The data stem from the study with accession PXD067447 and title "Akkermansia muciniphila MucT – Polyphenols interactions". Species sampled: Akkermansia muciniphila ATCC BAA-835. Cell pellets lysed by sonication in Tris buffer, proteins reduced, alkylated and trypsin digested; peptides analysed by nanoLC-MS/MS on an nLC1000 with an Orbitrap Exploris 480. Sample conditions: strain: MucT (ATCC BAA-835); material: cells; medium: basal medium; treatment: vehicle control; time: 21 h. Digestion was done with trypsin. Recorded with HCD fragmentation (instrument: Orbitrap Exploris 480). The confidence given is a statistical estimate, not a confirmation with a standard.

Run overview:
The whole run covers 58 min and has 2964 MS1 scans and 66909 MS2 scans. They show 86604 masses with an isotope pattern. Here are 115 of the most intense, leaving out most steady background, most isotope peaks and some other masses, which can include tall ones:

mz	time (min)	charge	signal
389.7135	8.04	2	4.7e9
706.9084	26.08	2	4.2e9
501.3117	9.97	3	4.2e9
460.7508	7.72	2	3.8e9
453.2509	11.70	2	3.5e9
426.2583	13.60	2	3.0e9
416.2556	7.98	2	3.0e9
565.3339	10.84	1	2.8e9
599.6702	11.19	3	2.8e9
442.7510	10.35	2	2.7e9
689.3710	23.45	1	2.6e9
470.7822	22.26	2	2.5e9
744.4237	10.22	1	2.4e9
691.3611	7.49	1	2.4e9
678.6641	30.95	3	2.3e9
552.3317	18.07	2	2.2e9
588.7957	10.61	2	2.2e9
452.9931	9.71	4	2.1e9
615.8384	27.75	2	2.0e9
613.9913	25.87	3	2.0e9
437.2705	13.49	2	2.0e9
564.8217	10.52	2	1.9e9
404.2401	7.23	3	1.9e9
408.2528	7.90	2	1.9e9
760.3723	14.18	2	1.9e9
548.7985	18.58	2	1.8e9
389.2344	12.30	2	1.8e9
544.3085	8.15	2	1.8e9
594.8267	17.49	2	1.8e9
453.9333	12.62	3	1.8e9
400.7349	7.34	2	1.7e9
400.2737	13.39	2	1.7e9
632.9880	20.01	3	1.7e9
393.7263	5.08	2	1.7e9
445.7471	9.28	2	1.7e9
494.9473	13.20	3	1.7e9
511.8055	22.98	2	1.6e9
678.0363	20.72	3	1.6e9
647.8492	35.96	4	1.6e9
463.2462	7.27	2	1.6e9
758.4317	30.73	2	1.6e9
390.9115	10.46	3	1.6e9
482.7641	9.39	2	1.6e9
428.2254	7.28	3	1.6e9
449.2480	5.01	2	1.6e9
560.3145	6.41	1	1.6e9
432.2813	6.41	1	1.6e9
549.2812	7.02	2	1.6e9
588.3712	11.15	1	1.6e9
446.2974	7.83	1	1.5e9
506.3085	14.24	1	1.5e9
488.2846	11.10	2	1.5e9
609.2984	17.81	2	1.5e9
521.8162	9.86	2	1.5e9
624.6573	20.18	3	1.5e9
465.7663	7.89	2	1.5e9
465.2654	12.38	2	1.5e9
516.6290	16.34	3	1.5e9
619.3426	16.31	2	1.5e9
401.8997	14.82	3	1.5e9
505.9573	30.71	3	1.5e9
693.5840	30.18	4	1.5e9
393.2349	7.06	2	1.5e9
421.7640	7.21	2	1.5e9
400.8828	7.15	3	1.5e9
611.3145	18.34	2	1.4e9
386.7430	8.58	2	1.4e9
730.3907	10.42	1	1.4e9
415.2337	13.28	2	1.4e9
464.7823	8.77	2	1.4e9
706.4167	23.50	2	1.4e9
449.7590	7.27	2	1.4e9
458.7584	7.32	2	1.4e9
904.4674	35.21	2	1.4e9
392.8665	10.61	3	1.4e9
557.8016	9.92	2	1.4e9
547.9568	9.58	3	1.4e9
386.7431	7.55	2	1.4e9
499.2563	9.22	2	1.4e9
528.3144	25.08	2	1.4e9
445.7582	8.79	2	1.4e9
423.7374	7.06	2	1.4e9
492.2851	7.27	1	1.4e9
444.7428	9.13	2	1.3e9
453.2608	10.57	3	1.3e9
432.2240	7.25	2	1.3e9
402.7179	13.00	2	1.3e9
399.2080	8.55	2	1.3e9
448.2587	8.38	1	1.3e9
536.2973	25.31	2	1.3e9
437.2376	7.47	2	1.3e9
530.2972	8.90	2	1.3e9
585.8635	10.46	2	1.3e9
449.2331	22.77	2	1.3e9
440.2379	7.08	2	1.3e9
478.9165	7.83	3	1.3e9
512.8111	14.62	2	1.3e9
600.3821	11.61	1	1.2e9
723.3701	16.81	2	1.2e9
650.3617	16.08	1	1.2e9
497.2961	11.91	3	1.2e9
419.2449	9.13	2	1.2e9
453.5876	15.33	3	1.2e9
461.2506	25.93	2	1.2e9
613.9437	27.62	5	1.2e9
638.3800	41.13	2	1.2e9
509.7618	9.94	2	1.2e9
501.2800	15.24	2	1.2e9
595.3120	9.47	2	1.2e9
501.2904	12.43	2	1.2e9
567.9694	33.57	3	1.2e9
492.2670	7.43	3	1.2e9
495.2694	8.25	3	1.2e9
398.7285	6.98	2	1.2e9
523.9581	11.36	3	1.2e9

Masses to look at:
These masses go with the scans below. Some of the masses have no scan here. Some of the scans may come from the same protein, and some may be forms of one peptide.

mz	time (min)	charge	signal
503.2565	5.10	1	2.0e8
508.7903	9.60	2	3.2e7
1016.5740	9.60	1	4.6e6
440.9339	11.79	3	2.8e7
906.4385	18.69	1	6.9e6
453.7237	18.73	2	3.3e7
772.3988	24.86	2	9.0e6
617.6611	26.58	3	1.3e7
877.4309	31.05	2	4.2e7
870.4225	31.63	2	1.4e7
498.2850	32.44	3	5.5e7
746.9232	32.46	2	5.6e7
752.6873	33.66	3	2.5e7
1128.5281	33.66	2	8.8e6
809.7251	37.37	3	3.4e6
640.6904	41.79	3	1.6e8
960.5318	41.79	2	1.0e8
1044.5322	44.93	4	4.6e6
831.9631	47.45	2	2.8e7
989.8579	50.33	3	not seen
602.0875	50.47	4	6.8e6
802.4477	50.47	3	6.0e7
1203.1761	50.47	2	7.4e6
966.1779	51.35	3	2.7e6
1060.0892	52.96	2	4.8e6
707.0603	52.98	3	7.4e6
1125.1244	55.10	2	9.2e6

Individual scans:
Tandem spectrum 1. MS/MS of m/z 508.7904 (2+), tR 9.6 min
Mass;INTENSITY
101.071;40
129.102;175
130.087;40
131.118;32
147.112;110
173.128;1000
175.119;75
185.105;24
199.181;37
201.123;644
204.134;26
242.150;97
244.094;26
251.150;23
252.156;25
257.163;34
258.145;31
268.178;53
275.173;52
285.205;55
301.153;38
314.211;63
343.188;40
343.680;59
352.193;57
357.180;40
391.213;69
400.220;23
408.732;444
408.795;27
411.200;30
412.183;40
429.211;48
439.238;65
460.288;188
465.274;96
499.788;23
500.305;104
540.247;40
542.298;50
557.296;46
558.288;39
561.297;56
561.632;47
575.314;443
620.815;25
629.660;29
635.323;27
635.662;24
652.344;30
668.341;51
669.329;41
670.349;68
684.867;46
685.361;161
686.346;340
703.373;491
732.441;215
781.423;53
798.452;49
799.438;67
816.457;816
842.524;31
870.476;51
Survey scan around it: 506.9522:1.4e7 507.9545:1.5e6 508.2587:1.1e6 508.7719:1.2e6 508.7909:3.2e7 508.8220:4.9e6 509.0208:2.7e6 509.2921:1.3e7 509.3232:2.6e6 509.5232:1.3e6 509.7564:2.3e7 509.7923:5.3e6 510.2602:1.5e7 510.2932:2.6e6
Leading candidate: SLLQDGKQK
Certainty: secure
Protein: Tetratricopeptide TPR_2 repeat protein (Amuc_0544, B2UP12)
Annotated peaks: immonium Q at 101.07; y1-H2O at 129.10; y1-NH3 at 130.09; y1 at 147.11; a2 at 173.13; b2 at 201.12; internal LQ at 242.15; internal QD at 244.09; y2-H2O at 257.16; y2-NH3 at 258.15; y2 at 275.17; internal DGK at 301.15; b3 at 314.21; y6-H2O++ at 343.19; y6-NH3++ at 343.68; y6++ at 352.19; internal LQD at 357.18; y7-NH3++ at 400.22; y7++ at 408.73; internal QDGK at 429.21; y4 at 460.29; y8++ at 465.27; prec-H2O++ at 499.79; b5 at 557.30; y5-NH3 at 558.29; y5 at 575.31; y6-H2O at 685.36; y6-NH3 at 686.35; y6 at 703.37; y7-H2O at 798.45; y7-NH3 at 799.44; y7 at 816.46; b8 at 870.48

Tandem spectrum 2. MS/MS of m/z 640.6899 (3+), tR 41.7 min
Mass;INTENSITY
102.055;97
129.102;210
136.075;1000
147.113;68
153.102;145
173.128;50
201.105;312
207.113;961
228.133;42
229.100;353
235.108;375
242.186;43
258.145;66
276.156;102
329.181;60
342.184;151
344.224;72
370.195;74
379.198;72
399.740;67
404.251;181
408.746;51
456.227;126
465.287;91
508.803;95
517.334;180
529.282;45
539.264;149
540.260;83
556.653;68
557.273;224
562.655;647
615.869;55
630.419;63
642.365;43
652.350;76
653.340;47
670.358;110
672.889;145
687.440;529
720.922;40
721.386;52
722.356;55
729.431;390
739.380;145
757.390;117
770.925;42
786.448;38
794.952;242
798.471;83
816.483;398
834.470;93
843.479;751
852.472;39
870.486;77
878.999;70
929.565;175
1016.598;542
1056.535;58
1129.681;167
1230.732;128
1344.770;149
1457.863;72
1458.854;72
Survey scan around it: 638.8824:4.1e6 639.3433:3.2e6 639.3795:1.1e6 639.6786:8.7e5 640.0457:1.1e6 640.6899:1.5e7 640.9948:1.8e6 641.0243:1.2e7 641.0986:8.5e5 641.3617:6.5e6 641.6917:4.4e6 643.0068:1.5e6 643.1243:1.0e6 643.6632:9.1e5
Leading candidate: YAPMLNTLSLEGLLKEK
Certainty: secure
Protein: Tetratricopeptide TPR_2 repeat protein (Amuc_0544, B2UP12)
Annotated peaks: immonium E at 102.06; y1-H2O at 129.10; immonium Y at 136.08; y1 at 147.11; internal PM-CO at 201.11; a2 at 207.11; internal LN at 228.13; internal PM at 229.10; b2 at 235.11; internal LK at 242.19; y2-H2O at 258.15; y2 at 276.16; internal LNT at 329.18; internal PML at 342.18; y6++ at 344.22; y7-H2O++ at 399.74; y3 at 404.25; y7++ at 408.75; internal PMLN at 456.23; y8++ at 465.29; y9++ at 508.80; y4 at 517.33; internal PMLNT at 557.27; y15+++ at 562.66; y11++ at 615.87; y5 at 630.42; internal PMLNTL at 670.36; y12++ at 672.89; y6 at 687.44; y13-NH3++ at 720.92; y13++ at 729.43; y14++ at 794.95; y7-H2O at 798.47; y7 at 816.48; y15-H2O++ at 834.47; y15++ at 843.48; y16-NH3++ at 870.49; y16++ at 879.00; y8 at 929.57; y9 at 1016.60; y10 at 1129.68; y11 at 1230.73; y12 at 1344.77; y13 at 1457.86; y13 isotope at 1458.85

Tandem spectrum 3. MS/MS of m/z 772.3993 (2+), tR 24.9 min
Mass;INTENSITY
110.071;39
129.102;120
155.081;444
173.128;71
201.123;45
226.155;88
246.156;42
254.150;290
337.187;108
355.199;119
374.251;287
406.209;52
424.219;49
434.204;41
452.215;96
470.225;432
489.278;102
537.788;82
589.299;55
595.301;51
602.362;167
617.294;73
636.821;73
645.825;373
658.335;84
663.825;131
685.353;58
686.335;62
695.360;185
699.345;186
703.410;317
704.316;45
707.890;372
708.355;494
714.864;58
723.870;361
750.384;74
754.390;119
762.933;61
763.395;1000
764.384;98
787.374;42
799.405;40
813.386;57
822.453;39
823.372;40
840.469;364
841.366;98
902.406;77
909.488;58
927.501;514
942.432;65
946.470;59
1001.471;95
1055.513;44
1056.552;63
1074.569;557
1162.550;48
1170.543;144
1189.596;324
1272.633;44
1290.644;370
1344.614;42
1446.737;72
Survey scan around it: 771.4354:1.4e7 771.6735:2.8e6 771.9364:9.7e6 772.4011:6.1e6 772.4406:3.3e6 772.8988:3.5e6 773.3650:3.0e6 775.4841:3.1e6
Leading candidate: PGVTDFSHTLDRAK
Certainty: secure
Protein: Tetratricopeptide TPR_2 repeat protein (Amuc_0544, B2UP12)
Annotated peaks: immonium H at 110.07; y1-H2O at 129.10; b2 at 155.08; y2-NH3 at 201.12; a3 at 226.16; b3 at 254.15; b4-H2O at 337.19; b4 at 355.20; y3 at 374.25; b5-H2O at 452.22; b5 at 470.23; y4 at 489.28; y9++ at 537.79; a6 at 589.30; y10++ at 595.30; y5 at 602.36; b6 at 617.29; y11-H2O++ at 636.82; y11++ at 645.83; b12++ at 663.83; y12++ at 695.36; b13++ at 699.35; y6 at 703.41; y13-H2O++ at 714.86; y13++ at 723.87; prec-H2O++ at 763.40; y7-H2O at 822.45; b8-H2O at 823.37; y7 at 840.47; y8-H2O at 909.49; y8 at 927.50; b9 at 942.43; b10 at 1055.51; y9-H2O at 1056.55; y9 at 1074.57; b11 at 1170.54; y10 at 1189.60; y11-H2O at 1272.63; y11 at 1290.64; y13 at 1446.74

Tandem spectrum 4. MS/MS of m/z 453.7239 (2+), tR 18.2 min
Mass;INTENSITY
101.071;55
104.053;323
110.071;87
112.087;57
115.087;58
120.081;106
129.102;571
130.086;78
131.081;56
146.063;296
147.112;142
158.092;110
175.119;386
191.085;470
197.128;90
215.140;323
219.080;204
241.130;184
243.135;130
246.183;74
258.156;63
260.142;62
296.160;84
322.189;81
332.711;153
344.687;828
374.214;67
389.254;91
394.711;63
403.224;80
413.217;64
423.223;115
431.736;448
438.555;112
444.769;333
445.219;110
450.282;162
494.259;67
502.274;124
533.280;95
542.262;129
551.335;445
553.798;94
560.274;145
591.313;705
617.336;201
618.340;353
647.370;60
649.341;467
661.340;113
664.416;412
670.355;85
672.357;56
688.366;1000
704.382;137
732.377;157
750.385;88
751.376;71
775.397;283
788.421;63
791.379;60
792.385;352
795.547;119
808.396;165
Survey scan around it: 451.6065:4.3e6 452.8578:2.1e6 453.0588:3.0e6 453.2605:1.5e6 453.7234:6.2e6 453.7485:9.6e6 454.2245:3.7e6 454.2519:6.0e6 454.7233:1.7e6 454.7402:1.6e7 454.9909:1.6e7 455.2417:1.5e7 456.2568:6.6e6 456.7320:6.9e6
Leading candidate: MSPPAFEK
Certainty: secure
Protein: Tetratricopeptide TPR_2 repeat protein (Amuc_0544, B2UP12)
Annotated peaks: immonium M at 104.05; immonium F at 120.08; y1-H2O at 129.10; y1-NH3 at 130.09; y1 at 147.11; a2 at 191.09; b2 at 219.08; y5++ at 296.16; y6++ at 344.69; internal PPAF at 413.22; y3 at 423.22; y4 at 494.26; internal PPAFE at 542.26; y5 at 591.31; y6-H2O at 670.36; y6 at 688.37; y7 at 775.40

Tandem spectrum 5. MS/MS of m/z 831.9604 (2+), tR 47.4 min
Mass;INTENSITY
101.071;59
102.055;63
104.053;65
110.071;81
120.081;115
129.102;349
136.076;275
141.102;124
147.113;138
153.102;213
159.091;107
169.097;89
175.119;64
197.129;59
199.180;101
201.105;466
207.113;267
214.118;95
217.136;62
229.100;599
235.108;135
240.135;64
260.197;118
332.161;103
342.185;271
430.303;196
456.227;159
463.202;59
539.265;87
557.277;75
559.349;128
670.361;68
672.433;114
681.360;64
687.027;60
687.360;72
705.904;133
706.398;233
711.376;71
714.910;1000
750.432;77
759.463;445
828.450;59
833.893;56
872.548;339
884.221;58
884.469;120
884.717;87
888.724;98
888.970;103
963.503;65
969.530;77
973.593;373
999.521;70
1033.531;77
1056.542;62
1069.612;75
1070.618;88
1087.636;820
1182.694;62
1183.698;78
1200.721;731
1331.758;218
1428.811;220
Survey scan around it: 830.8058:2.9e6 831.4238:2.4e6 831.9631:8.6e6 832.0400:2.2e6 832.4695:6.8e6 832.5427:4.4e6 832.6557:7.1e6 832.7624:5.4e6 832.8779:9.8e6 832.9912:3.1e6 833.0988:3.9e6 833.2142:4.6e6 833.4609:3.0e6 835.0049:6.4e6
Against scan 2, the neutral mass is about 257.14 Da lighter. The peaks in common include scan 2's b2 and y1. Moved by the same mass: that scan's y4 to 260.20 (y2 here), y6 to 430.30 (y4 here), y7 to 559.35 (y5 here), y8 to 672.43 (y6 here), y9 to 759.46 (y7 here).
Leading candidate: YAPMLNTLSLEGLLK
Certainty: secure
Protein: Tetratricopeptide TPR_2 repeat protein (Amuc_0544, B2UP12)
Annotated peaks: immonium E at 102.06; immonium M at 104.05; y1-H2O at 129.10; immonium Y at 136.08; internal AP-CO at 141.10; y1 at 147.11; internal AP at 169.10; internal PM-CO at 201.11; a2 at 207.11; internal PM at 229.10; b2 at 235.11; y2 at 260.20; b3 at 332.16; internal PML at 342.19; y4 at 430.30; internal PMLN at 456.23; b4 at 463.20; internal PMLNT at 557.28; y5 at 559.35; internal PMLNTL at 670.36; y6 at 672.43; y13-H2O++ at 705.90; y13-NH3++ at 706.40; y13++ at 714.91; y14++ at 750.43; y7 at 759.46; y8 at 872.55; y9 at 973.59; y10-NH3 at 1070.62; y10 at 1087.64; y11-NH3 at 1183.70; y11 at 1200.72; y12 at 1331.76; y13 at 1428.81

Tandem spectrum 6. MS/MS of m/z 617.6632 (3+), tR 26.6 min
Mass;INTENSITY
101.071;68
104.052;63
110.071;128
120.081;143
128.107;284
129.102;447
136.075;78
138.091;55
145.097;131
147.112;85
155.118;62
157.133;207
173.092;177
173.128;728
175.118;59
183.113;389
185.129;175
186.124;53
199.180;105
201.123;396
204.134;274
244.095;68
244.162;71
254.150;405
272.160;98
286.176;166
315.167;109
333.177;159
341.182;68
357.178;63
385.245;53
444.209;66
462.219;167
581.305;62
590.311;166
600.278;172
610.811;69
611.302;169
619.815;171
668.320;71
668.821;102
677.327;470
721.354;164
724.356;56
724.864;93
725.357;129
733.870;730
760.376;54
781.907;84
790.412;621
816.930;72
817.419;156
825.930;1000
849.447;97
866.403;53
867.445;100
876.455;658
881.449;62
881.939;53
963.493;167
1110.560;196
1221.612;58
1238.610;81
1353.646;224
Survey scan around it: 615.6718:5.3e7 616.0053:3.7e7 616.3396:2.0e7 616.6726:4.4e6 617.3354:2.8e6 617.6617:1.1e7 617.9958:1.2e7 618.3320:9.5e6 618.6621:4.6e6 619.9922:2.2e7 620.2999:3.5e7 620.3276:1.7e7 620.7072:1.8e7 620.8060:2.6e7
Leading candidate: VTALIDQFNKMKEEGK
Certainty: secure
Protein: Tetratricopeptide TPR_2 repeat protein (Amuc_0544, B2UP12)
Annotated peaks: immonium Q at 101.07; immonium M at 104.05; immonium F at 120.08; y1-H2O at 129.10; internal TA-CO at 145.10; y1 at 147.11; internal AL-CO at 157.13; internal TA at 173.09; a2 at 173.13; b2-H2O at 183.11; internal AL at 185.13; y2-H2O at 186.12; b2 at 201.12; y2 at 204.13; internal DQ at 244.10; b3-H2O at 254.15; b3 at 272.16; internal TAL at 286.18; y3-H2O at 315.17; y3 at 333.18; internal IDQ at 357.18; b4 at 385.25; y4-H2O at 444.21; y4 at 462.22; y5 at 590.31; y10-H2O++ at 610.81; y10-NH3++ at 611.30; y10++ at 619.82; y11-H2O++ at 668.32; y11-H2O++ isotope at 668.82; y11++ at 677.33; y6 at 721.35; y12-H2O++ at 724.86; y12-NH3++ at 725.36; y12++ at 733.87; y13++ at 790.41; y14-H2O++ at 816.93; y14-NH3++ at 817.42; y14++ at 825.93; y7 at 849.45; y15-H2O++ at 867.45; y15++ at 876.46; y8 at 963.49; y9 at 1110.56; y10 at 1238.61; y11 at 1353.65

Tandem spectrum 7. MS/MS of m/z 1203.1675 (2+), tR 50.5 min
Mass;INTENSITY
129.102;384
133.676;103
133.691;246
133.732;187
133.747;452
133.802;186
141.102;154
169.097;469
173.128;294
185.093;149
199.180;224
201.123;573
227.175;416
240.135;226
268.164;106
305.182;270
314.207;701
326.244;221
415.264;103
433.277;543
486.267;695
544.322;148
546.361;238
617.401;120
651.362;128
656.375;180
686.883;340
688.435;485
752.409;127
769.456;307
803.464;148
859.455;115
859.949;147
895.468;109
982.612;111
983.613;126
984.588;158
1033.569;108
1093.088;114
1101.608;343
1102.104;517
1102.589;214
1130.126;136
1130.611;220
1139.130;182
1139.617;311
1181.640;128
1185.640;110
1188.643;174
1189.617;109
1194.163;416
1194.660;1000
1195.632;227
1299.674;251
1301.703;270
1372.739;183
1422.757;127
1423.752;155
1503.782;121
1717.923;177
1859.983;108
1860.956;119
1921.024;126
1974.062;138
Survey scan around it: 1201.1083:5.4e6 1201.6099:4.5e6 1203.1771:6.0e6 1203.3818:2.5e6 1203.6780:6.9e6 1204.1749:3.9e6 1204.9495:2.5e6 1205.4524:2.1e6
Leading candidate: RITDAVITNGFLAMVDAAIKTGK
Certainty: secure
Protein: Tetratricopeptide TPR_2 repeat protein (Amuc_0544, B2UP12)
Annotated peaks: y1-H2O at 129.10; y3 at 305.18; internal VIT at 314.21; y4-H2O at 415.26; y4 at 433.28; b4 at 486.27; y5 at 546.36; y6 at 617.40; b12++ at 651.36; b6 at 656.38; b13++ at 686.88; y7 at 688.44; b14++ at 752.41; b7 at 769.46; y8 at 803.46; b16++ at 859.46; b16++ isotope at 859.95; y10 at 1033.57; b21-NH3++ at 1093.09; b21++ at 1101.61; b21++ isotope at 1102.10; b22++ at 1130.13; b11 at 1188.64; prec-H2O++ at 1194.16; prec-NH3++ at 1194.66; b12 at 1301.70; b13 at 1372.74; b14 at 1503.78; b16 at 1717.92; b18 at 1859.98

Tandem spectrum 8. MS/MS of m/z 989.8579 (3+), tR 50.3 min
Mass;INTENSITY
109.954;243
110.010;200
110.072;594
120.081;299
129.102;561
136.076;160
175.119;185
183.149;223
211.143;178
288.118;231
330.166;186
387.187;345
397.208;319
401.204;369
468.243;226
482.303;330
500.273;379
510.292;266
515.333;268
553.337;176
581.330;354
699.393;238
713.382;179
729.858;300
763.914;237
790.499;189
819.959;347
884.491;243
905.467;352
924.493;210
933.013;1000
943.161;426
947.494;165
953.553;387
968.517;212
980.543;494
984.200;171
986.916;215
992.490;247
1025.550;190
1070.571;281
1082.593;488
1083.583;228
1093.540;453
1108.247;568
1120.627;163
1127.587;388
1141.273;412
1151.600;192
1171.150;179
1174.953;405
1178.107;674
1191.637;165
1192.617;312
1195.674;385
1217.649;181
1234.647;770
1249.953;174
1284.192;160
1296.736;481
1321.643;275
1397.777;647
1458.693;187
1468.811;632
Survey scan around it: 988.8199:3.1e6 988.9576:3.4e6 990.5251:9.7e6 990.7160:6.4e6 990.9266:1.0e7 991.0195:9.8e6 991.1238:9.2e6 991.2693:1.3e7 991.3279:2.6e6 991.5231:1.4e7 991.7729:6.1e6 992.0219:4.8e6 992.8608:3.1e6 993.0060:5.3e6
Leading candidate: ITDAVITNGFLAMVDAAIKTGKC(+71.04)SETVK
Certainty: outside chance
Protein: Tetratricopeptide TPR_2 repeat protein (Amuc_0544, B2UP12), if the peptide is right
Annotated peaks: immonium F at 120.08; y1-H2O at 129.10; b3 at 330.17; b4 at 401.20; b5 at 500.27; y18++ at 968.52; y20++ at 1070.57; y21++ at 1127.59; y10 at 1151.60; y22++ at 1178.11; y23++ at 1234.65; y24++ at 1284.19

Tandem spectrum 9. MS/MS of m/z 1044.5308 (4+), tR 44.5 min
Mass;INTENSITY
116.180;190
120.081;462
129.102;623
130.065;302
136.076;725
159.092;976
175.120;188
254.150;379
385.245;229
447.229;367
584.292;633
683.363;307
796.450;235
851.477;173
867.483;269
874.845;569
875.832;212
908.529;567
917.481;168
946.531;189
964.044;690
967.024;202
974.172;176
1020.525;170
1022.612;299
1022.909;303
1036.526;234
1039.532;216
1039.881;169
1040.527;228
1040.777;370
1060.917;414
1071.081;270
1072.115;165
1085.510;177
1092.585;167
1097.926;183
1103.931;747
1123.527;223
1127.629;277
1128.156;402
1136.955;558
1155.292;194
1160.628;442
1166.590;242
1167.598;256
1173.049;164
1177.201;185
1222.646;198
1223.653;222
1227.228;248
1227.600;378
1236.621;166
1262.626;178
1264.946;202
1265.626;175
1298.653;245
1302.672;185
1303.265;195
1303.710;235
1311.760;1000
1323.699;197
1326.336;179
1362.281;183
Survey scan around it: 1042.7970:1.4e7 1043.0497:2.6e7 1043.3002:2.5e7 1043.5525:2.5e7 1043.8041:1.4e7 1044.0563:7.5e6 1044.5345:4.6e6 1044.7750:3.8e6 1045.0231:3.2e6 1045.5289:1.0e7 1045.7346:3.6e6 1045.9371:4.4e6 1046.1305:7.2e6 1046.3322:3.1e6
Leading candidate: VTALIDQFNKMKEEGKVMDAFTFSFMGNQALVHGSQR
Certainty: probable
Protein: Tetratricopeptide TPR_2 repeat protein (Amuc_0544, B2UP12)
Annotated peaks: immonium F at 120.08; y1 at 175.12; b3-H2O at 254.15; b4 at 385.25; y4 at 447.23; y5 at 584.29; y6 at 683.36; y7 at 796.45; y8 at 867.48; y22-NH3++ at 1227.60; b34+++ at 1262.63

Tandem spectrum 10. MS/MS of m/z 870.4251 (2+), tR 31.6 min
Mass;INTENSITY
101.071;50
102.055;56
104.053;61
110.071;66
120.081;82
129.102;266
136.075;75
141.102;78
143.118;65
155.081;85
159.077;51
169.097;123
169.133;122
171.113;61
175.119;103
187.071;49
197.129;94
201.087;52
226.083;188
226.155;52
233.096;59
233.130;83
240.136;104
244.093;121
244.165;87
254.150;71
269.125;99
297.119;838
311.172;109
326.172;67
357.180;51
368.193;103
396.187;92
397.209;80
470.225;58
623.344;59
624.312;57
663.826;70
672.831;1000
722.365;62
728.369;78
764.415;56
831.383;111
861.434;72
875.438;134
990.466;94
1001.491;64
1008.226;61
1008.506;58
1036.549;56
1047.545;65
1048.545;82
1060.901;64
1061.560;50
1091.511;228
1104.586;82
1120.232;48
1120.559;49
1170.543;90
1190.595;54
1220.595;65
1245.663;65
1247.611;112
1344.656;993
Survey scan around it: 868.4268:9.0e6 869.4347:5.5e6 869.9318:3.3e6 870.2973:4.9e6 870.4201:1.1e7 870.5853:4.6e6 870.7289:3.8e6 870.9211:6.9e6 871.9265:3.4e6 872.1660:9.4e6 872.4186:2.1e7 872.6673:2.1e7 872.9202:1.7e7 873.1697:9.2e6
Leading candidate: AN(-17.03)GAVPGVTDFSHTLDR
Certainty: favoured
Protein: Tetratricopeptide TPR_2 repeat protein (Amuc_0544, B2UP12), if the peptide is right
Annotated peaks: immonium H at 110.07; immonium F at 120.08; internal AV-CO at 143.12; internal PG at 155.08; internal VP-CO at 169.13; internal AV at 171.11; y1 at 175.12; internal VP at 197.13; b3 at 226.08; internal VPG at 254.15; a4 at 269.13; b4 at 297.12; a5 at 368.19; b5 at 396.19; internal PGVTD at 470.23; y12-H2O++ at 663.83; y12++ at 672.83; y13++ at 722.37; y6 at 728.37; y7 at 875.44; y8 at 990.47; y9 at 1091.51; y11 at 1247.61; y12 at 1344.66

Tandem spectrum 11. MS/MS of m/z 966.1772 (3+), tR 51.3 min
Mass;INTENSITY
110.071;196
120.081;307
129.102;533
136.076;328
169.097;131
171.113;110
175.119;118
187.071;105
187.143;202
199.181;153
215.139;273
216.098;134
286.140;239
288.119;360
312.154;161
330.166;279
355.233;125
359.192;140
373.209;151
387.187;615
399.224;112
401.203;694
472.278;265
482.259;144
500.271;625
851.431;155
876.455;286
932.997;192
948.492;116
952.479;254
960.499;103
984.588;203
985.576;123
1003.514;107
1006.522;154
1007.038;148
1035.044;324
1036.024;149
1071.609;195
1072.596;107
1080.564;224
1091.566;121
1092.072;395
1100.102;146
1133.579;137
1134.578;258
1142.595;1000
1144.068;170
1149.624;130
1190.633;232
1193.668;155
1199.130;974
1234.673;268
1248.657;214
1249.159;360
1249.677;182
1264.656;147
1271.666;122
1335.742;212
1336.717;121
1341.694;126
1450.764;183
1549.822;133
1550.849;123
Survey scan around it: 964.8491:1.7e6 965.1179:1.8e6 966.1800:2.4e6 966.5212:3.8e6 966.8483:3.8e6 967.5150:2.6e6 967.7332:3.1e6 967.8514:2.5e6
Leading candidate: ITDAVITNGFLAMVDAAIKTGKCSETVK
Certainty: secure
Protein: Tetratricopeptide TPR_2 repeat protein (Amuc_0544, B2UP12)
Annotated peaks: immonium F at 120.08; y1-H2O at 129.10; internal AV at 171.11; internal DA at 187.07; a2 at 187.14; b2 at 215.14; internal TN at 216.10; internal DAV at 286.14; internal TDA at 288.12; b3-H2O at 312.15; b3 at 330.17; a4 at 373.21; internal TDAV at 387.19; internal DAVI at 399.22; b4 at 401.20; a5 at 472.28; b5-H2O at 482.26; b5 at 500.27; y8 at 851.43; y17++ at 876.46; y18++ at 933.00; y9 at 952.48; prec-NH3+++ at 960.50; y19++ at 1006.52; y20++ at 1035.04; y10 at 1080.56; y21++ at 1092.07; y22-H2O++ at 1133.58; y22++ at 1142.60; y11 at 1193.67; y23++ at 1199.13; y24++ at 1248.66; y24++ isotope at 1249.16; y13 at 1335.74; y26++ at 1341.69; y14 at 1450.76; y15 at 1549.82

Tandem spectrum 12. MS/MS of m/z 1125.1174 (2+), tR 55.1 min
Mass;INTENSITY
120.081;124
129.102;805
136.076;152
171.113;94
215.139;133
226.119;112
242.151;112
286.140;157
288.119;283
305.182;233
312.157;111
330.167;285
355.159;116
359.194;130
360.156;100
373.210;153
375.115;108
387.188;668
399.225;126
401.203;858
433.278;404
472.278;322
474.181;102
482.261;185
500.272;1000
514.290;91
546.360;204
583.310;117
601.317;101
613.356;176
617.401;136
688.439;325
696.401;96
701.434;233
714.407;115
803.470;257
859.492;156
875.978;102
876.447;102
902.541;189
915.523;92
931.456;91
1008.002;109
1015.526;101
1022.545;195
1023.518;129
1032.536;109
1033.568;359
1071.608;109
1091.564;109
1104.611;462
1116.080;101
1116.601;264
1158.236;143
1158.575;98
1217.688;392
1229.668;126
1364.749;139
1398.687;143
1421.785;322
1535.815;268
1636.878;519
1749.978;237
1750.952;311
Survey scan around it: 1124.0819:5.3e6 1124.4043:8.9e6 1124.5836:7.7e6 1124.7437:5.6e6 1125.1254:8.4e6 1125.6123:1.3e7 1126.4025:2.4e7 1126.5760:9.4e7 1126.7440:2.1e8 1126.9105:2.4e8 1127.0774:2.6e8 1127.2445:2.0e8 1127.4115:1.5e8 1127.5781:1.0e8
Relative to scan 7, the neutral mass is about 156.10 Da lighter. Shared peaks include that scan's y3, y4, y5, y6, y7, y8 and y10. Moved by the same mass: that scan's b4 to 330.17 (b3 here), b6 to 500.27 (b5 here), b7 to 613.36 (b6 here), b11 to 1032.54 (b10 here).
Leading candidate: ITDAVITNGFLAMVDAAIKTGK
Certainty: secure
Protein: Tetratricopeptide TPR_2 repeat protein (Amuc_0544, B2UP12)
Annotated peaks: immonium F at 120.08; y1-H2O at 129.10; internal AV at 171.11; b2 at 215.14; internal DAV at 286.14; internal TDA at 288.12; y3 at 305.18; b3-H2O at 312.16; b3 at 330.17; a4 at 373.21; internal TDAV at 387.19; internal DAVI at 399.23; b4 at 401.20; y4 at 433.28; a5 at 472.28; b5-H2O at 482.26; b5 at 500.27; y5 at 546.36; b6 at 613.36; y6 at 617.40; y7 at 688.44; b7-H2O at 696.40; b7 at 714.41; y8 at 803.47; y9 at 902.54; b10-NH3 at 1015.53; b10 at 1032.54; y10 at 1033.57; y11 at 1104.61; prec-NH3++ at 1116.60; y12 at 1217.69; y13 at 1364.75; y14 at 1421.79; y15 at 1535.82; y16 at 1636.88; y17 at 1749.98

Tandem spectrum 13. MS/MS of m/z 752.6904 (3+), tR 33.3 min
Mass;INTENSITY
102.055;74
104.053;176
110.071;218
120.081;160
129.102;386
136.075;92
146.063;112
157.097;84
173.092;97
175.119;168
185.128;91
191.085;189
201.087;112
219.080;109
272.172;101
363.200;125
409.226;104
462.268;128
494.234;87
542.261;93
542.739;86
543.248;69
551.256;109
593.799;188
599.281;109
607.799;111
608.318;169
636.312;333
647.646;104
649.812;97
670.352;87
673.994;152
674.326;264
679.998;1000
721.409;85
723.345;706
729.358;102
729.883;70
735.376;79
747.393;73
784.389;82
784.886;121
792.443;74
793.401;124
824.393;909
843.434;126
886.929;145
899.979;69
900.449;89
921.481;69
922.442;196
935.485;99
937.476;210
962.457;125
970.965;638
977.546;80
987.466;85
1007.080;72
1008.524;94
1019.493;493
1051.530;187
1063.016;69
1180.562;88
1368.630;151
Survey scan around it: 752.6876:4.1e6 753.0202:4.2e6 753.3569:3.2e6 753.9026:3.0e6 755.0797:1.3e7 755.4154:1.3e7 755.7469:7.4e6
Against scan 4, this peptide measures about 1349.62 Da heavier. Recurring here: scan 4's b2. Moved by the same mass, divided by the ion's charge: scan 4's y5++ to 970.97 (y17++ here), y6++ to 1019.49 (y18++ here).
Leading candidate: MSPPAFEKGMENLTSC(+71.04)VTSR
Certainty: probable
Protein: Tetratricopeptide TPR_2 repeat protein (Amuc_0544, B2UP12)
Annotated peaks: immonium E at 102.06; immonium M at 104.05; immonium F at 120.08; y1 at 175.12; a2 at 191.09; b2 at 219.08; y3 at 363.20; y4 at 462.27; internal PPAFE at 542.26; y5 at 636.31; y17+++ at 647.65; internal PPAFEK at 670.35; y18+++ at 680.00; y6 at 723.35; y7 at 824.39; y15++ at 886.93; y16++ at 922.44; y8 at 937.48; y17-NH3++ at 962.46; y17++ at 970.97; y18++ at 1019.49; y9 at 1051.53; y19++ at 1063.02; y10 at 1180.56; y12 at 1368.63

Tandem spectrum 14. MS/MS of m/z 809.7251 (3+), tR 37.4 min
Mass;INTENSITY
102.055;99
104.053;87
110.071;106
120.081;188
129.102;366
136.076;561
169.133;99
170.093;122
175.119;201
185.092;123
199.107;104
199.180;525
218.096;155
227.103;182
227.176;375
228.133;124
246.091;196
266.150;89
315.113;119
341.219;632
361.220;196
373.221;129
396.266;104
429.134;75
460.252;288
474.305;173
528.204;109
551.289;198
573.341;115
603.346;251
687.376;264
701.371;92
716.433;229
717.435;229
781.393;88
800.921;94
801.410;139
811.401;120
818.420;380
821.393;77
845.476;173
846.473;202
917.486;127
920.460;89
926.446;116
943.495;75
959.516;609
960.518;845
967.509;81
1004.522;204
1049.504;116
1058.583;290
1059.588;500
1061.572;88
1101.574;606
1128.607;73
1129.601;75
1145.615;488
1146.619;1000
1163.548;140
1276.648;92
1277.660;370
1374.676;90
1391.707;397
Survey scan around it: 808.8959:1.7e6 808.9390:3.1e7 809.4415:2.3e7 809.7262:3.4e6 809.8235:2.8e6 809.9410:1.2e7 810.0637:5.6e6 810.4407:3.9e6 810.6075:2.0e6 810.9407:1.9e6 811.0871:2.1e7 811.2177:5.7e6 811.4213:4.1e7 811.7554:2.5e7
Leading candidate: (+26.02)-CSETVKFVENYPSVMNISPTR
Certainty: uncertain
Protein: Tetratricopeptide TPR_2 repeat protein (Amuc_0544, B2UP12), if the peptide is right
Annotated peaks: immonium E at 102.06; immonium M at 104.05; immonium F at 120.08; immonium Y at 136.08; y1 at 175.12; y3 at 373.22; y4 at 460.25; internal VKFV at 474.31; b5-H2O at 528.20; y10++ at 551.29; y5 at 573.34; y6 at 687.38; y7 at 818.42; b7 at 821.39; y8 at 917.49; b8 at 920.46; y9 at 1004.52; b9 at 1049.50; y10 at 1101.57; b10 at 1163.55

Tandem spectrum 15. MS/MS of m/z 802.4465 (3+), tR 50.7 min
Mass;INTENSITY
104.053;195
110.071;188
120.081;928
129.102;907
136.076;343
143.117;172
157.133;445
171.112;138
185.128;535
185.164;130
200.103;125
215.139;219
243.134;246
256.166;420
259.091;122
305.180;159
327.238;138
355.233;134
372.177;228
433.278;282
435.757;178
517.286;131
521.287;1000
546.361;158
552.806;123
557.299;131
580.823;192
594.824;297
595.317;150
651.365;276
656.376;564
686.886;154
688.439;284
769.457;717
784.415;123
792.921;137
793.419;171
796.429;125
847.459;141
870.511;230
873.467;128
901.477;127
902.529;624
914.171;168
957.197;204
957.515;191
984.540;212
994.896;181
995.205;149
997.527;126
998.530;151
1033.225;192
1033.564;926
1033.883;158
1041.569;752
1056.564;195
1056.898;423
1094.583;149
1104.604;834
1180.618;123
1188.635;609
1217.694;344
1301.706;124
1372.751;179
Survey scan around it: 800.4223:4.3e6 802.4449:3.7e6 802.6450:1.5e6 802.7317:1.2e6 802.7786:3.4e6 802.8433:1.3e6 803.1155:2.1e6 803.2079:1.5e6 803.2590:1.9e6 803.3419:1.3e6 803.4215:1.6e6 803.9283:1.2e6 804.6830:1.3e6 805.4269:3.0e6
The same neutral mass as scan 7, in a different charge state and at about the same time. The peaks in common include scan 7's b12++, b13, b13++, y3, y4, y5, y7 and y10.
Leading candidate: RITDAVITNGFLAMVDAAIKTGK
Certainty: secure
Protein: Tetratricopeptide TPR_2 repeat protein (Amuc_0544, B2UP12)
Annotated peaks: immonium M at 104.05; immonium F at 120.08; y1-H2O at 129.10; internal AV-CO at 143.12; internal LA-CO at 157.13; internal AV at 171.11; internal LA at 185.13; internal IT at 215.14; internal AAI at 256.17; y3 at 305.18; y4 at 433.28; b8++ at 435.76; y10++ at 517.29; b10++ at 521.29; y5 at 546.36; y11++ at 552.81; b5 at 557.30; b11++ at 594.82; b12++ at 651.37; b6 at 656.38; b13++ at 686.89; y7 at 688.44; b7 at 769.46; b15-H2O++ at 792.92; b15-NH3++ at 793.42; prec-H2O+++ at 796.43; b8 at 870.51; y9 at 902.53; b9 at 984.54; y10 at 1033.56; b10 at 1041.57; y11 at 1104.60; b11 at 1188.64; y12 at 1217.69; b12 at 1301.71; b13 at 1372.75

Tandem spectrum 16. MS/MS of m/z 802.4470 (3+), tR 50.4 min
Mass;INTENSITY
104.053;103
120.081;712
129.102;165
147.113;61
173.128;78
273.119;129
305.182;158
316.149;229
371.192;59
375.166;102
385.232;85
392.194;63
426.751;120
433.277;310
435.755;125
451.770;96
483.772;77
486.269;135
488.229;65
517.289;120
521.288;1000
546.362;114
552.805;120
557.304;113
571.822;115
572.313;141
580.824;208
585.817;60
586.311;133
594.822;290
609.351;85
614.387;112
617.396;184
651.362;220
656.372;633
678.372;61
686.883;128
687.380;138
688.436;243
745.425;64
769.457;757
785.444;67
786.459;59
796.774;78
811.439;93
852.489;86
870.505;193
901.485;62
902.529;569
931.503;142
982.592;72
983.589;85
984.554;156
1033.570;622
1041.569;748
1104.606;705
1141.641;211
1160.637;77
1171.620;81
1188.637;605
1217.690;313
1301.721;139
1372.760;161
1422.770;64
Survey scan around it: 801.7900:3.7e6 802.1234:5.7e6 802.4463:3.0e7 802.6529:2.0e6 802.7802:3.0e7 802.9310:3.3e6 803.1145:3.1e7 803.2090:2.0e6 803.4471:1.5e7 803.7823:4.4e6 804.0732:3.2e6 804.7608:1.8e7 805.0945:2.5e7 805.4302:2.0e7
The same neutral mass as scan 7, in a different charge state and at about the same time. The peaks in common include that scan's b13, b13++, y3, y4, y5, y6, y7 and y10.
Leading candidate: RITDAVITNGFLAMVDAAIKTGK
Certainty: secure
Protein: Tetratricopeptide TPR_2 repeat protein (Amuc_0544, B2UP12)
Annotated peaks: immonium M at 104.05; immonium F at 120.08; y1-H2O at 129.10; y1 at 147.11; internal TNG at 273.12; y3 at 305.18; internal DAAI at 371.19; b7++ at 385.23; b8-H2O++ at 426.75; y4 at 433.28; b8++ at 435.76; y9++ at 451.77; b9-H2O++ at 483.77; b4 at 486.27; y10++ at 517.29; b10++ at 521.29; y5 at 546.36; y11++ at 552.81; b5 at 557.30; b11-H2O++ at 585.82; b11-NH3++ at 586.31; b11++ at 594.82; y12++ at 609.35; y6 at 617.40; b12++ at 651.36; b6 at 656.37; b13-NH3++ at 678.37; b13++ at 686.88; b13++ isotope at 687.38; y7 at 688.44; b7 at 769.46; y8-H2O at 785.44; prec-NH3+++ at 796.77; b8-H2O at 852.49; b8 at 870.51; y9 at 902.53; b9 at 984.55; y10 at 1033.57; b10 at 1041.57; y11 at 1104.61; a11 at 1160.64; b11-NH3 at 1171.62; b11 at 1188.64; y12 at 1217.69; b12 at 1301.72; b13 at 1372.76

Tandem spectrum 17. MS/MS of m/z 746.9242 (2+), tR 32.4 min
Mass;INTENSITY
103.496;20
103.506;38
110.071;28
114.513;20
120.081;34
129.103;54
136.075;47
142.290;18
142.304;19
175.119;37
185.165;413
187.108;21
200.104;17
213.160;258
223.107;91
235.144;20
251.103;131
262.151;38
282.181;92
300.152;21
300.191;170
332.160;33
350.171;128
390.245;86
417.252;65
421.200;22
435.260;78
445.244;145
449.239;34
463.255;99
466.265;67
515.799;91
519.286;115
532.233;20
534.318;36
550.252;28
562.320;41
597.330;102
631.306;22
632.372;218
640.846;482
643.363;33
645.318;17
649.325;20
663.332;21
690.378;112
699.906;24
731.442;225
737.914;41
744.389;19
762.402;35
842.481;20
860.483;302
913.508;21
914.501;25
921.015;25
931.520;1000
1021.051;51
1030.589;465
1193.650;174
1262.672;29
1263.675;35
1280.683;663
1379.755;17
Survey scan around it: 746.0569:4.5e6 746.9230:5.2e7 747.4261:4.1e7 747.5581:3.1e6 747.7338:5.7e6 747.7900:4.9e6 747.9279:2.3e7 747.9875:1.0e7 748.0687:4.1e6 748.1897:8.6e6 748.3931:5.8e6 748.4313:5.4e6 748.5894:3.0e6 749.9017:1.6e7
Leading candidate: LVSYVAEVLEKSR
Certainty: secure
Protein: Tetratricopeptide TPR_2 repeat protein (Amuc_0544, B2UP12)
Annotated peaks: immonium Y at 136.08; y1 at 175.12; a2 at 185.17; internal VS at 187.11; b2 at 213.16; internal SY-CO at 223.11; internal SY at 251.10; y2 at 262.15; b3-H2O at 282.18; b3 at 300.19; internal VSY-H2O at 332.16; internal VSY at 350.17; y3 at 390.25; a4 at 435.26; b4-H2O at 445.24; internal VSYV at 449.24; b4 at 463.26; y8++ at 466.27; y9++ at 515.80; y4 at 519.29; b5 at 562.32; y10++ at 597.33; y5 at 632.37; y11++ at 640.85; y12++ at 690.38; y6 at 731.44; prec-H2O++ at 737.91; b7-H2O at 744.39; b7 at 762.40; y7 at 860.48; y8-H2O at 913.51; y8-NH3 at 914.50; y8 at 931.52; y9 at 1030.59; y10 at 1193.65; y11-H2O at 1262.67; y11-H2O isotope at 1263.68; y11 at 1280.68; y12 at 1379.76

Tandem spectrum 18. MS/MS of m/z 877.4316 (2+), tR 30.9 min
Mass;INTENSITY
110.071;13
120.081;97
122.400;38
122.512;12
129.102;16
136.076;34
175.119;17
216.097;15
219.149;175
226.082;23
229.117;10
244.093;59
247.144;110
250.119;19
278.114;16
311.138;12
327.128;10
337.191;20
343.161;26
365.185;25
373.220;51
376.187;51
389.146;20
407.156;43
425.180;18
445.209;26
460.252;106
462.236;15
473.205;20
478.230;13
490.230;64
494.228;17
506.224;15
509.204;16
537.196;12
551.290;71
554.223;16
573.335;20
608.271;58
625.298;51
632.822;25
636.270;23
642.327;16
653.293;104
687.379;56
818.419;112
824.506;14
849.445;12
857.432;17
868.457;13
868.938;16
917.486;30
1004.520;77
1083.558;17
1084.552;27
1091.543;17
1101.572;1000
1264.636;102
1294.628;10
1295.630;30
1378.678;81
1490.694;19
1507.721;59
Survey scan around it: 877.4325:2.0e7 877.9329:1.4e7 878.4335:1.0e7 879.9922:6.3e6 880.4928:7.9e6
Leading candidate: FVENYPSVMNISPTR
Certainty: secure
Protein: Tetratricopeptide TPR_2 repeat protein (Amuc_0544, B2UP12)
Annotated peaks: immonium F at 120.08; immonium Y at 136.08; y1 at 175.12; internal EN-CO at 216.10; a2 at 219.15; internal EN-H2O at 226.08; internal VE at 229.12; internal EN at 244.09; b2 at 247.14; internal NY-CO at 250.12; internal NY at 278.11; internal VEN at 343.16; y3 at 373.22; b3 at 376.19; internal ENY-H2O at 389.15; internal ENY at 407.16; y4 at 460.25; a4 at 462.24; b4-NH3 at 473.21; b4 at 490.23; internal VENY at 506.22; y10++ at 551.29; y5 at 573.34; a5 at 625.30; y11++ at 632.82; b5-NH3 at 636.27; internal PSVMNI at 642.33; b5 at 653.29; y6 at 687.38; y7 at 818.42; y8 at 917.49; y9 at 1004.52; y10-H2O at 1083.56; y10-NH3 at 1084.55; y10 at 1101.57; y11 at 1264.64; y12 at 1378.68; y13-NH3 at 1490.69; y13 at 1507.72

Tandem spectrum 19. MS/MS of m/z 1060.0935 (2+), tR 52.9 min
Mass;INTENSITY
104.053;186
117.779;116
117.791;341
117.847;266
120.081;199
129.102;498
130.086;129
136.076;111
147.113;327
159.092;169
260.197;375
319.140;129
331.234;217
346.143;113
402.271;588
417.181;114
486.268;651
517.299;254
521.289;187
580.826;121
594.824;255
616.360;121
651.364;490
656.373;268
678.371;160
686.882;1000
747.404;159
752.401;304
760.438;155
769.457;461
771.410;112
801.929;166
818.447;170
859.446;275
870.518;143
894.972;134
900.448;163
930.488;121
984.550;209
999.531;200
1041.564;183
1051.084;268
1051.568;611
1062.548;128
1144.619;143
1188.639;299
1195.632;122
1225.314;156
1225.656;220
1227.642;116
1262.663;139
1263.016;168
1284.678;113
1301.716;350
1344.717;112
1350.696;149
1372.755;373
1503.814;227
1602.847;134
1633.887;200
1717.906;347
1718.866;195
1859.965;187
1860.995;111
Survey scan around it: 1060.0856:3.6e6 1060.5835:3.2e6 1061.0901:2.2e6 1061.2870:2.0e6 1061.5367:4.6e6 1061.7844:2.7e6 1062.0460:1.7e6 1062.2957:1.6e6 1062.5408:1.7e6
Relative to scan 15, the neutral mass is about 286.15 Da lighter. The peaks in common include scan 15's b10, b10++, b11, b11++, b12, b12++, b13 and b13++. Moved by the same mass: that scan's y10 to 747.40 (y7 here), y11 to 818.45 (y8 here).
Leading candidate: RITDAVITNGFLAMVDAAIK
Certainty: probable
Protein: Tetratricopeptide TPR_2 repeat protein (Amuc_0544, B2UP12)
Annotated peaks: immonium M at 104.05; immonium F at 120.08; y1-H2O at 129.10; y1-NH3 at 130.09; y1 at 147.11; y2 at 260.20; internal NGF at 319.14; y3 at 331.23; internal MVD at 346.14; y4 at 402.27; internal AMVD at 417.18; b4 at 486.27; y5 at 517.30; b10++ at 521.29; b11++ at 594.82; y6 at 616.36; b12++ at 651.36; b6 at 656.37; b13-NH3++ at 678.37; b13++ at 686.88; y7 at 747.40; b14++ at 752.40; b7 at 769.46; b15++ at 801.93; y8 at 818.45; b16++ at 859.45; b8 at 870.52; b17++ at 894.97; b18++ at 930.49; b9 at 984.55; b10 at 1041.56; prec-H2O++ at 1051.08; prec-NH3++ at 1051.57; b11 at 1188.64; b12-NH3 at 1284.68; b12 at 1301.72; y13 at 1350.70; b13 at 1372.76; b14 at 1503.81; b15 at 1602.85; y16 at 1633.89; b16 at 1717.91; b18 at 1859.97

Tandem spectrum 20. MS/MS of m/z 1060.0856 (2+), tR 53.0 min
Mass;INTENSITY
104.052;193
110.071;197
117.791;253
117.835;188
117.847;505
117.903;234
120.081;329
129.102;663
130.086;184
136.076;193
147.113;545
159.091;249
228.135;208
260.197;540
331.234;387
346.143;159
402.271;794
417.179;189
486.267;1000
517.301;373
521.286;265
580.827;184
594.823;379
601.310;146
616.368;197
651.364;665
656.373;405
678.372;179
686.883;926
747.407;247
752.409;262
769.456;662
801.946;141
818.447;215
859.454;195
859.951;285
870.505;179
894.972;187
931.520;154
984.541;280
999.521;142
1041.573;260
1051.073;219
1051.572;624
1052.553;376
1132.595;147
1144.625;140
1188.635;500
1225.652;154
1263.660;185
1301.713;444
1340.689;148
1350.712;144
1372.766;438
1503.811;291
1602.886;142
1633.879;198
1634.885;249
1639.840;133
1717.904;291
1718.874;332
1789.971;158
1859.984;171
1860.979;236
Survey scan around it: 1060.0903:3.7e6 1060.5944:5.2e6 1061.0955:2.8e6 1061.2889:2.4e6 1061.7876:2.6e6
The same precursor as scan 19 and at about the same time. The peaks in common include scan 19's y3, y4, y5, y6, y7, y8, y13 and y16.
Leading candidate: RITDAVITNGFLAMVDAAIK
Certainty: secure
Protein: Tetratricopeptide TPR_2 repeat protein (Amuc_0544, B2UP12)
Annotated peaks: immonium M at 104.05; immonium F at 120.08; y1-H2O at 129.10; y1-NH3 at 130.09; y1 at 147.11; y2 at 260.20; y3 at 331.23; internal MVD at 346.14; y4 at 402.27; internal AMVD at 417.18; b4 at 486.27; y5 at 517.30; b10++ at 521.29; b11++ at 594.82; y6 at 616.37; b12++ at 651.36; b6 at 656.37; b13-NH3++ at 678.37; b13++ at 686.88; y7 at 747.41; b14++ at 752.41; b7 at 769.46; b15++ at 801.95; y8 at 818.45; b16++ at 859.45; b16++ isotope at 859.95; b8 at 870.51; b17++ at 894.97; y9 at 931.52; b9 at 984.54; b10 at 1041.57; prec-H2O++ at 1051.07; prec-NH3++ at 1051.57; b11 at 1188.64; b12 at 1301.71; y13 at 1350.71; b13 at 1372.77; b14 at 1503.81; b15 at 1602.89; y16 at 1633.88; y16 isotope at 1634.89; b16 at 1717.90; b18 at 1859.98; b18 isotope at 1860.98

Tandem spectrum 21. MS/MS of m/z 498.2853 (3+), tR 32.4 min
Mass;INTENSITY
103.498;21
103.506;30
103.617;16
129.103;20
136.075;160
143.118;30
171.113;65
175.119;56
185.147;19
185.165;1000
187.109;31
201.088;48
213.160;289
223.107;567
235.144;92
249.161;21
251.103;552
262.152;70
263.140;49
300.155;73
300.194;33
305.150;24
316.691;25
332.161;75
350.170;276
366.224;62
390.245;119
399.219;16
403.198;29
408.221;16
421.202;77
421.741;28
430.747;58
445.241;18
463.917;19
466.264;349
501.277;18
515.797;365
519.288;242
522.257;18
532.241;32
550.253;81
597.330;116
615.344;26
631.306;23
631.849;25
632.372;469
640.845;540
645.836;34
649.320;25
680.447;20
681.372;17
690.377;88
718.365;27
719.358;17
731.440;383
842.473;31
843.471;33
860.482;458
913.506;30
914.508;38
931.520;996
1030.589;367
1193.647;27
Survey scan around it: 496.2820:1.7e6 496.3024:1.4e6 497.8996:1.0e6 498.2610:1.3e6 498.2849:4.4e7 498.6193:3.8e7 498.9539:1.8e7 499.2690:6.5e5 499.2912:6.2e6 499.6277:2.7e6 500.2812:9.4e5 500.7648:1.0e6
Same neutral mass as scan 17, in a different charge state and at about the same time. The peaks in common include scan 17's y8, y8++, y9, y9++, y10, y10++, y11++ and y12++.
Leading candidate: LVSYVAEVLEKSR
Certainty: secure
Protein: Tetratricopeptide TPR_2 repeat protein (Amuc_0544, B2UP12)
Annotated peaks: immonium Y at 136.08; internal VA-CO at 143.12; internal VA at 171.11; y1 at 175.12; a2 at 185.17; internal VS at 187.11; internal AE at 201.09; b2 at 213.16; internal SY-CO at 223.11; internal YV-CO at 235.14; internal SY at 251.10; y2 at 262.15; internal YV at 263.14; internal VAE at 300.16; b3 at 300.19; y5++ at 316.69; internal VSY-H2O at 332.16; internal VSY at 350.17; y6++ at 366.22; y3 at 390.25; y7-H2O++ at 421.74; y7++ at 430.75; b4-H2O at 445.24; y8++ at 466.26; y4-H2O at 501.28; y9++ at 515.80; y4 at 519.29; y10++ at 597.33; b6-H2O at 615.34; y5 at 632.37; y11++ at 640.85; y12-H2O++ at 681.37; y12++ at 690.38; y6 at 731.44; y7-H2O at 842.47; y7-H2O isotope at 843.47; y7 at 860.48; y8-H2O at 913.51; y8 at 931.52; y9 at 1030.59; y10 at 1193.65

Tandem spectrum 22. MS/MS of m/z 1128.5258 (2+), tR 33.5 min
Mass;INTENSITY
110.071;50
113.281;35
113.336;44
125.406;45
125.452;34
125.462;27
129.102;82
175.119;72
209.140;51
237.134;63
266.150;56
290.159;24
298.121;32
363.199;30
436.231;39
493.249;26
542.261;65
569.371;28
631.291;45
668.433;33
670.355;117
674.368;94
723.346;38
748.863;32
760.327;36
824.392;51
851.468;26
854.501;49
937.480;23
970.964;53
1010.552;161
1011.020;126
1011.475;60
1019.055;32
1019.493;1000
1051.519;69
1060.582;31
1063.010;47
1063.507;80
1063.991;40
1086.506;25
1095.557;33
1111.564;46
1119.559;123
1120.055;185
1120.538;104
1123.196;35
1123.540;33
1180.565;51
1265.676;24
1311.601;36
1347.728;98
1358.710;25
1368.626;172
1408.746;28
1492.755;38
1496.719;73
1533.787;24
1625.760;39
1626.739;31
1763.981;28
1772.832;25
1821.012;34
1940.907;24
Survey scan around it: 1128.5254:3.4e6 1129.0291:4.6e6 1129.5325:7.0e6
The same neutral mass as scan 13, in a different charge state and at about the same time. The peaks in common include scan 13's y7, y8, y9, y10, y12, y17++, y18++ and y19++.
Leading candidate: MSPPAFEKGMENLTSC(+71.04)VTSR
Certainty: favoured
Protein: Tetratricopeptide TPR_2 repeat protein (Amuc_0544, B2UP12), if the peptide is right
Annotated peaks: y1 at 175.12; internal PPA at 266.15; b3-H2O at 298.12; y3 at 363.20; internal PPAFE at 542.26; b6 at 631.29; internal PPAFEK at 670.36; y6 at 723.35; y13++ at 748.86; b7 at 760.33; y7 at 824.39; y8 at 937.48; y17++ at 970.96; y18++ at 1019.49; y9 at 1051.52; y19++ at 1063.01; y19++ isotope at 1063.51; y10 at 1180.57; y11 at 1311.60; y12 at 1368.63; y13 at 1496.72; y14 at 1625.76; y15 at 1772.83; y17 at 1940.91

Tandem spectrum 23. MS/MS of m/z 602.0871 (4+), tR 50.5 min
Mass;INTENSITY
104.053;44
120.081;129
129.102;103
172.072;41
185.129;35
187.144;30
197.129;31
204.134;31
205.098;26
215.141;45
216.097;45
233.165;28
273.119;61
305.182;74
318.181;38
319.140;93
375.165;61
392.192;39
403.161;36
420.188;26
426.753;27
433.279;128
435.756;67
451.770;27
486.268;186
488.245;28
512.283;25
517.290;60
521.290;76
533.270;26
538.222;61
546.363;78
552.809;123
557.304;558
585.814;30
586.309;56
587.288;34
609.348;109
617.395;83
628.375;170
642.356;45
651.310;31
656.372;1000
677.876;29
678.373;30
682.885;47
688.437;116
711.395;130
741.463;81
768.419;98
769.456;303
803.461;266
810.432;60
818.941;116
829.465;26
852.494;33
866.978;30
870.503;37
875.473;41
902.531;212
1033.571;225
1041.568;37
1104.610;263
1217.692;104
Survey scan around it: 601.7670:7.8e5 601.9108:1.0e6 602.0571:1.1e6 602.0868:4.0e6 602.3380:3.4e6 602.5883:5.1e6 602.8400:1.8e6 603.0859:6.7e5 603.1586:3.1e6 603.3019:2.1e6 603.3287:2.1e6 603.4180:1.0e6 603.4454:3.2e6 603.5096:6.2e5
The same neutral mass as scan 16, at another charge and at about the same time. Shared peaks include scan 16's y9, y9++, y10, y10++, y11, y11++, y12 and y12++.
Leading candidate: RITDAVITNGFLAMVDAAIKTGK
Certainty: secure
Protein: Tetratricopeptide TPR_2 repeat protein (Amuc_0544, B2UP12)
Annotated peaks: immonium M at 104.05; immonium F at 120.08; y1-H2O at 129.10; internal NG at 172.07; internal LA at 185.13; internal IT-CO at 187.14; internal IT-H2O at 197.13; y2 at 204.13; internal GF at 205.10; internal IT at 215.14; internal TN at 216.10; internal TNG at 273.12; y3 at 305.18; internal GFL at 318.18; internal NGF at 319.14; internal TNGF at 420.19; b8-H2O++ at 426.75; y4 at 433.28; b8++ at 435.76; y9++ at 451.77; b4 at 486.27; b10-H2O++ at 512.28; y10++ at 517.29; b10++ at 521.29; y5 at 546.36; y11++ at 552.81; b5 at 557.30; b11-H2O++ at 585.81; b11-NH3++ at 586.31; y12++ at 609.35; y6 at 617.40; a6 at 628.38; b12-H2O++ at 642.36; b6 at 656.37; b13-H2O++ at 677.88; b13-NH3++ at 678.37; y13++ at 682.89; y7 at 688.44; y14++ at 711.40; a7 at 741.46; y15++ at 768.42; b7 at 769.46; y8 at 803.46; y16-NH3++ at 810.43; y16++ at 818.94; b8-H2O at 852.49; y17-NH3++ at 866.98; b8 at 870.50; y17++ at 875.47; y9 at 902.53; y10 at 1033.57; b10 at 1041.57; y11 at 1104.61; y12 at 1217.69

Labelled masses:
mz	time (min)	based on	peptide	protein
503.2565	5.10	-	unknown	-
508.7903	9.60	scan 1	SLLQDGKQK	Tetratricopeptide TPR_2 repeat protein (B2UP12)
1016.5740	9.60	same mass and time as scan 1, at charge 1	SLLQDGKQK	Tetratricopeptide TPR_2 repeat protein (B2UP12)
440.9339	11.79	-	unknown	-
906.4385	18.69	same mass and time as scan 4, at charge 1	MSPPAFEK	Tetratricopeptide TPR_2 repeat protein (B2UP12)
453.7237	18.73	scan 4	MSPPAFEK	Tetratricopeptide TPR_2 repeat protein (B2UP12)
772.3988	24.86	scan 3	PGVTDFSHTLDRAK	Tetratricopeptide TPR_2 repeat protein (B2UP12)
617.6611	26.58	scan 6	VTALIDQFNKMKEEGK	Tetratricopeptide TPR_2 repeat protein (B2UP12)
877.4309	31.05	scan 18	FVENYPSVMNISPTR	Tetratricopeptide TPR_2 repeat protein (B2UP12)
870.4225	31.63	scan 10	AN(-17.03)GAVPGVTDFSHTLDR (uncertain)	Tetratricopeptide TPR_2 repeat protein (B2UP12), if the peptide is right
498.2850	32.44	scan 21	LVSYVAEVLEKSR	Tetratricopeptide TPR_2 repeat protein (B2UP12)
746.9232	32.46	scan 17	LVSYVAEVLEKSR	Tetratricopeptide TPR_2 repeat protein (B2UP12)
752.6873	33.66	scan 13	MSPPAFEKGMENLTSC(+71.04)VTSR	Tetratricopeptide TPR_2 repeat protein (B2UP12)
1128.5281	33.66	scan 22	MSPPAFEKGMENLTSC(+71.04)VTSR (uncertain)	Tetratricopeptide TPR_2 repeat protein (B2UP12), if the peptide is right
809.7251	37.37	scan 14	(+26.02)-CSETVKFVENYPSVMNISPTR (only a guess)	Tetratricopeptide TPR_2 repeat protein (B2UP12), if the peptide is right
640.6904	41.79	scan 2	YAPMLNTLSLEGLLKEK	Tetratricopeptide TPR_2 repeat protein (B2UP12)
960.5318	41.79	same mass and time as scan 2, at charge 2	YAPMLNTLSLEGLLKEK	Tetratricopeptide TPR_2 repeat protein (B2UP12)
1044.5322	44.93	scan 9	VTALIDQFNKMKEEGKVMDAFTFSFMGNQALVHGSQR	Tetratricopeptide TPR_2 repeat protein (B2UP12)
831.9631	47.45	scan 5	YAPMLNTLSLEGLLK	Tetratricopeptide TPR_2 repeat protein (B2UP12)
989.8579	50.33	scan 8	ITDAVITNGFLAMVDAAIKTGKC(+71.04)SETVK (only a guess)	Tetratricopeptide TPR_2 repeat protein (B2UP12), if the peptide is right
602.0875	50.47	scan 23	RITDAVITNGFLAMVDAAIKTGK	Tetratricopeptide TPR_2 repeat protein (B2UP12)
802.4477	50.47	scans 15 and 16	RITDAVITNGFLAMVDAAIKTGK	Tetratricopeptide TPR_2 repeat protein (B2UP12)
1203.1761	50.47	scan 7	RITDAVITNGFLAMVDAAIKTGK	Tetratricopeptide TPR_2 repeat protein (B2UP12)
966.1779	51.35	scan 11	ITDAVITNGFLAMVDAAIKTGKCSETVK	Tetratricopeptide TPR_2 repeat protein (B2UP12)
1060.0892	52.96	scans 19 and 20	RITDAVITNGFLAMVDAAIK	Tetratricopeptide TPR_2 repeat protein (B2UP12)
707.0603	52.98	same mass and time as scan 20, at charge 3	RITDAVITNGFLAMVDAAIK	Tetratricopeptide TPR_2 repeat protein (B2UP12)
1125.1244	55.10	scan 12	ITDAVITNGFLAMVDAAIKTGK	Tetratricopeptide TPR_2 repeat protein (B2UP12)

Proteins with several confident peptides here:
- Scans 1, 2, 3, 4, 5, 6, 7, 9, 11, 12, 13, 15, 16, 17, 18, 19, 20, 21 and 23: 14 peptides of Tetratricopeptide TPR_2 repeat protein (Amuc_0544, B2UP12). These scans cover residues 170-189, 194-237, 245-266, 307-357 and 412-428 of its 1077 residues. Scans 8, 10, 14 and 22 may belong here too.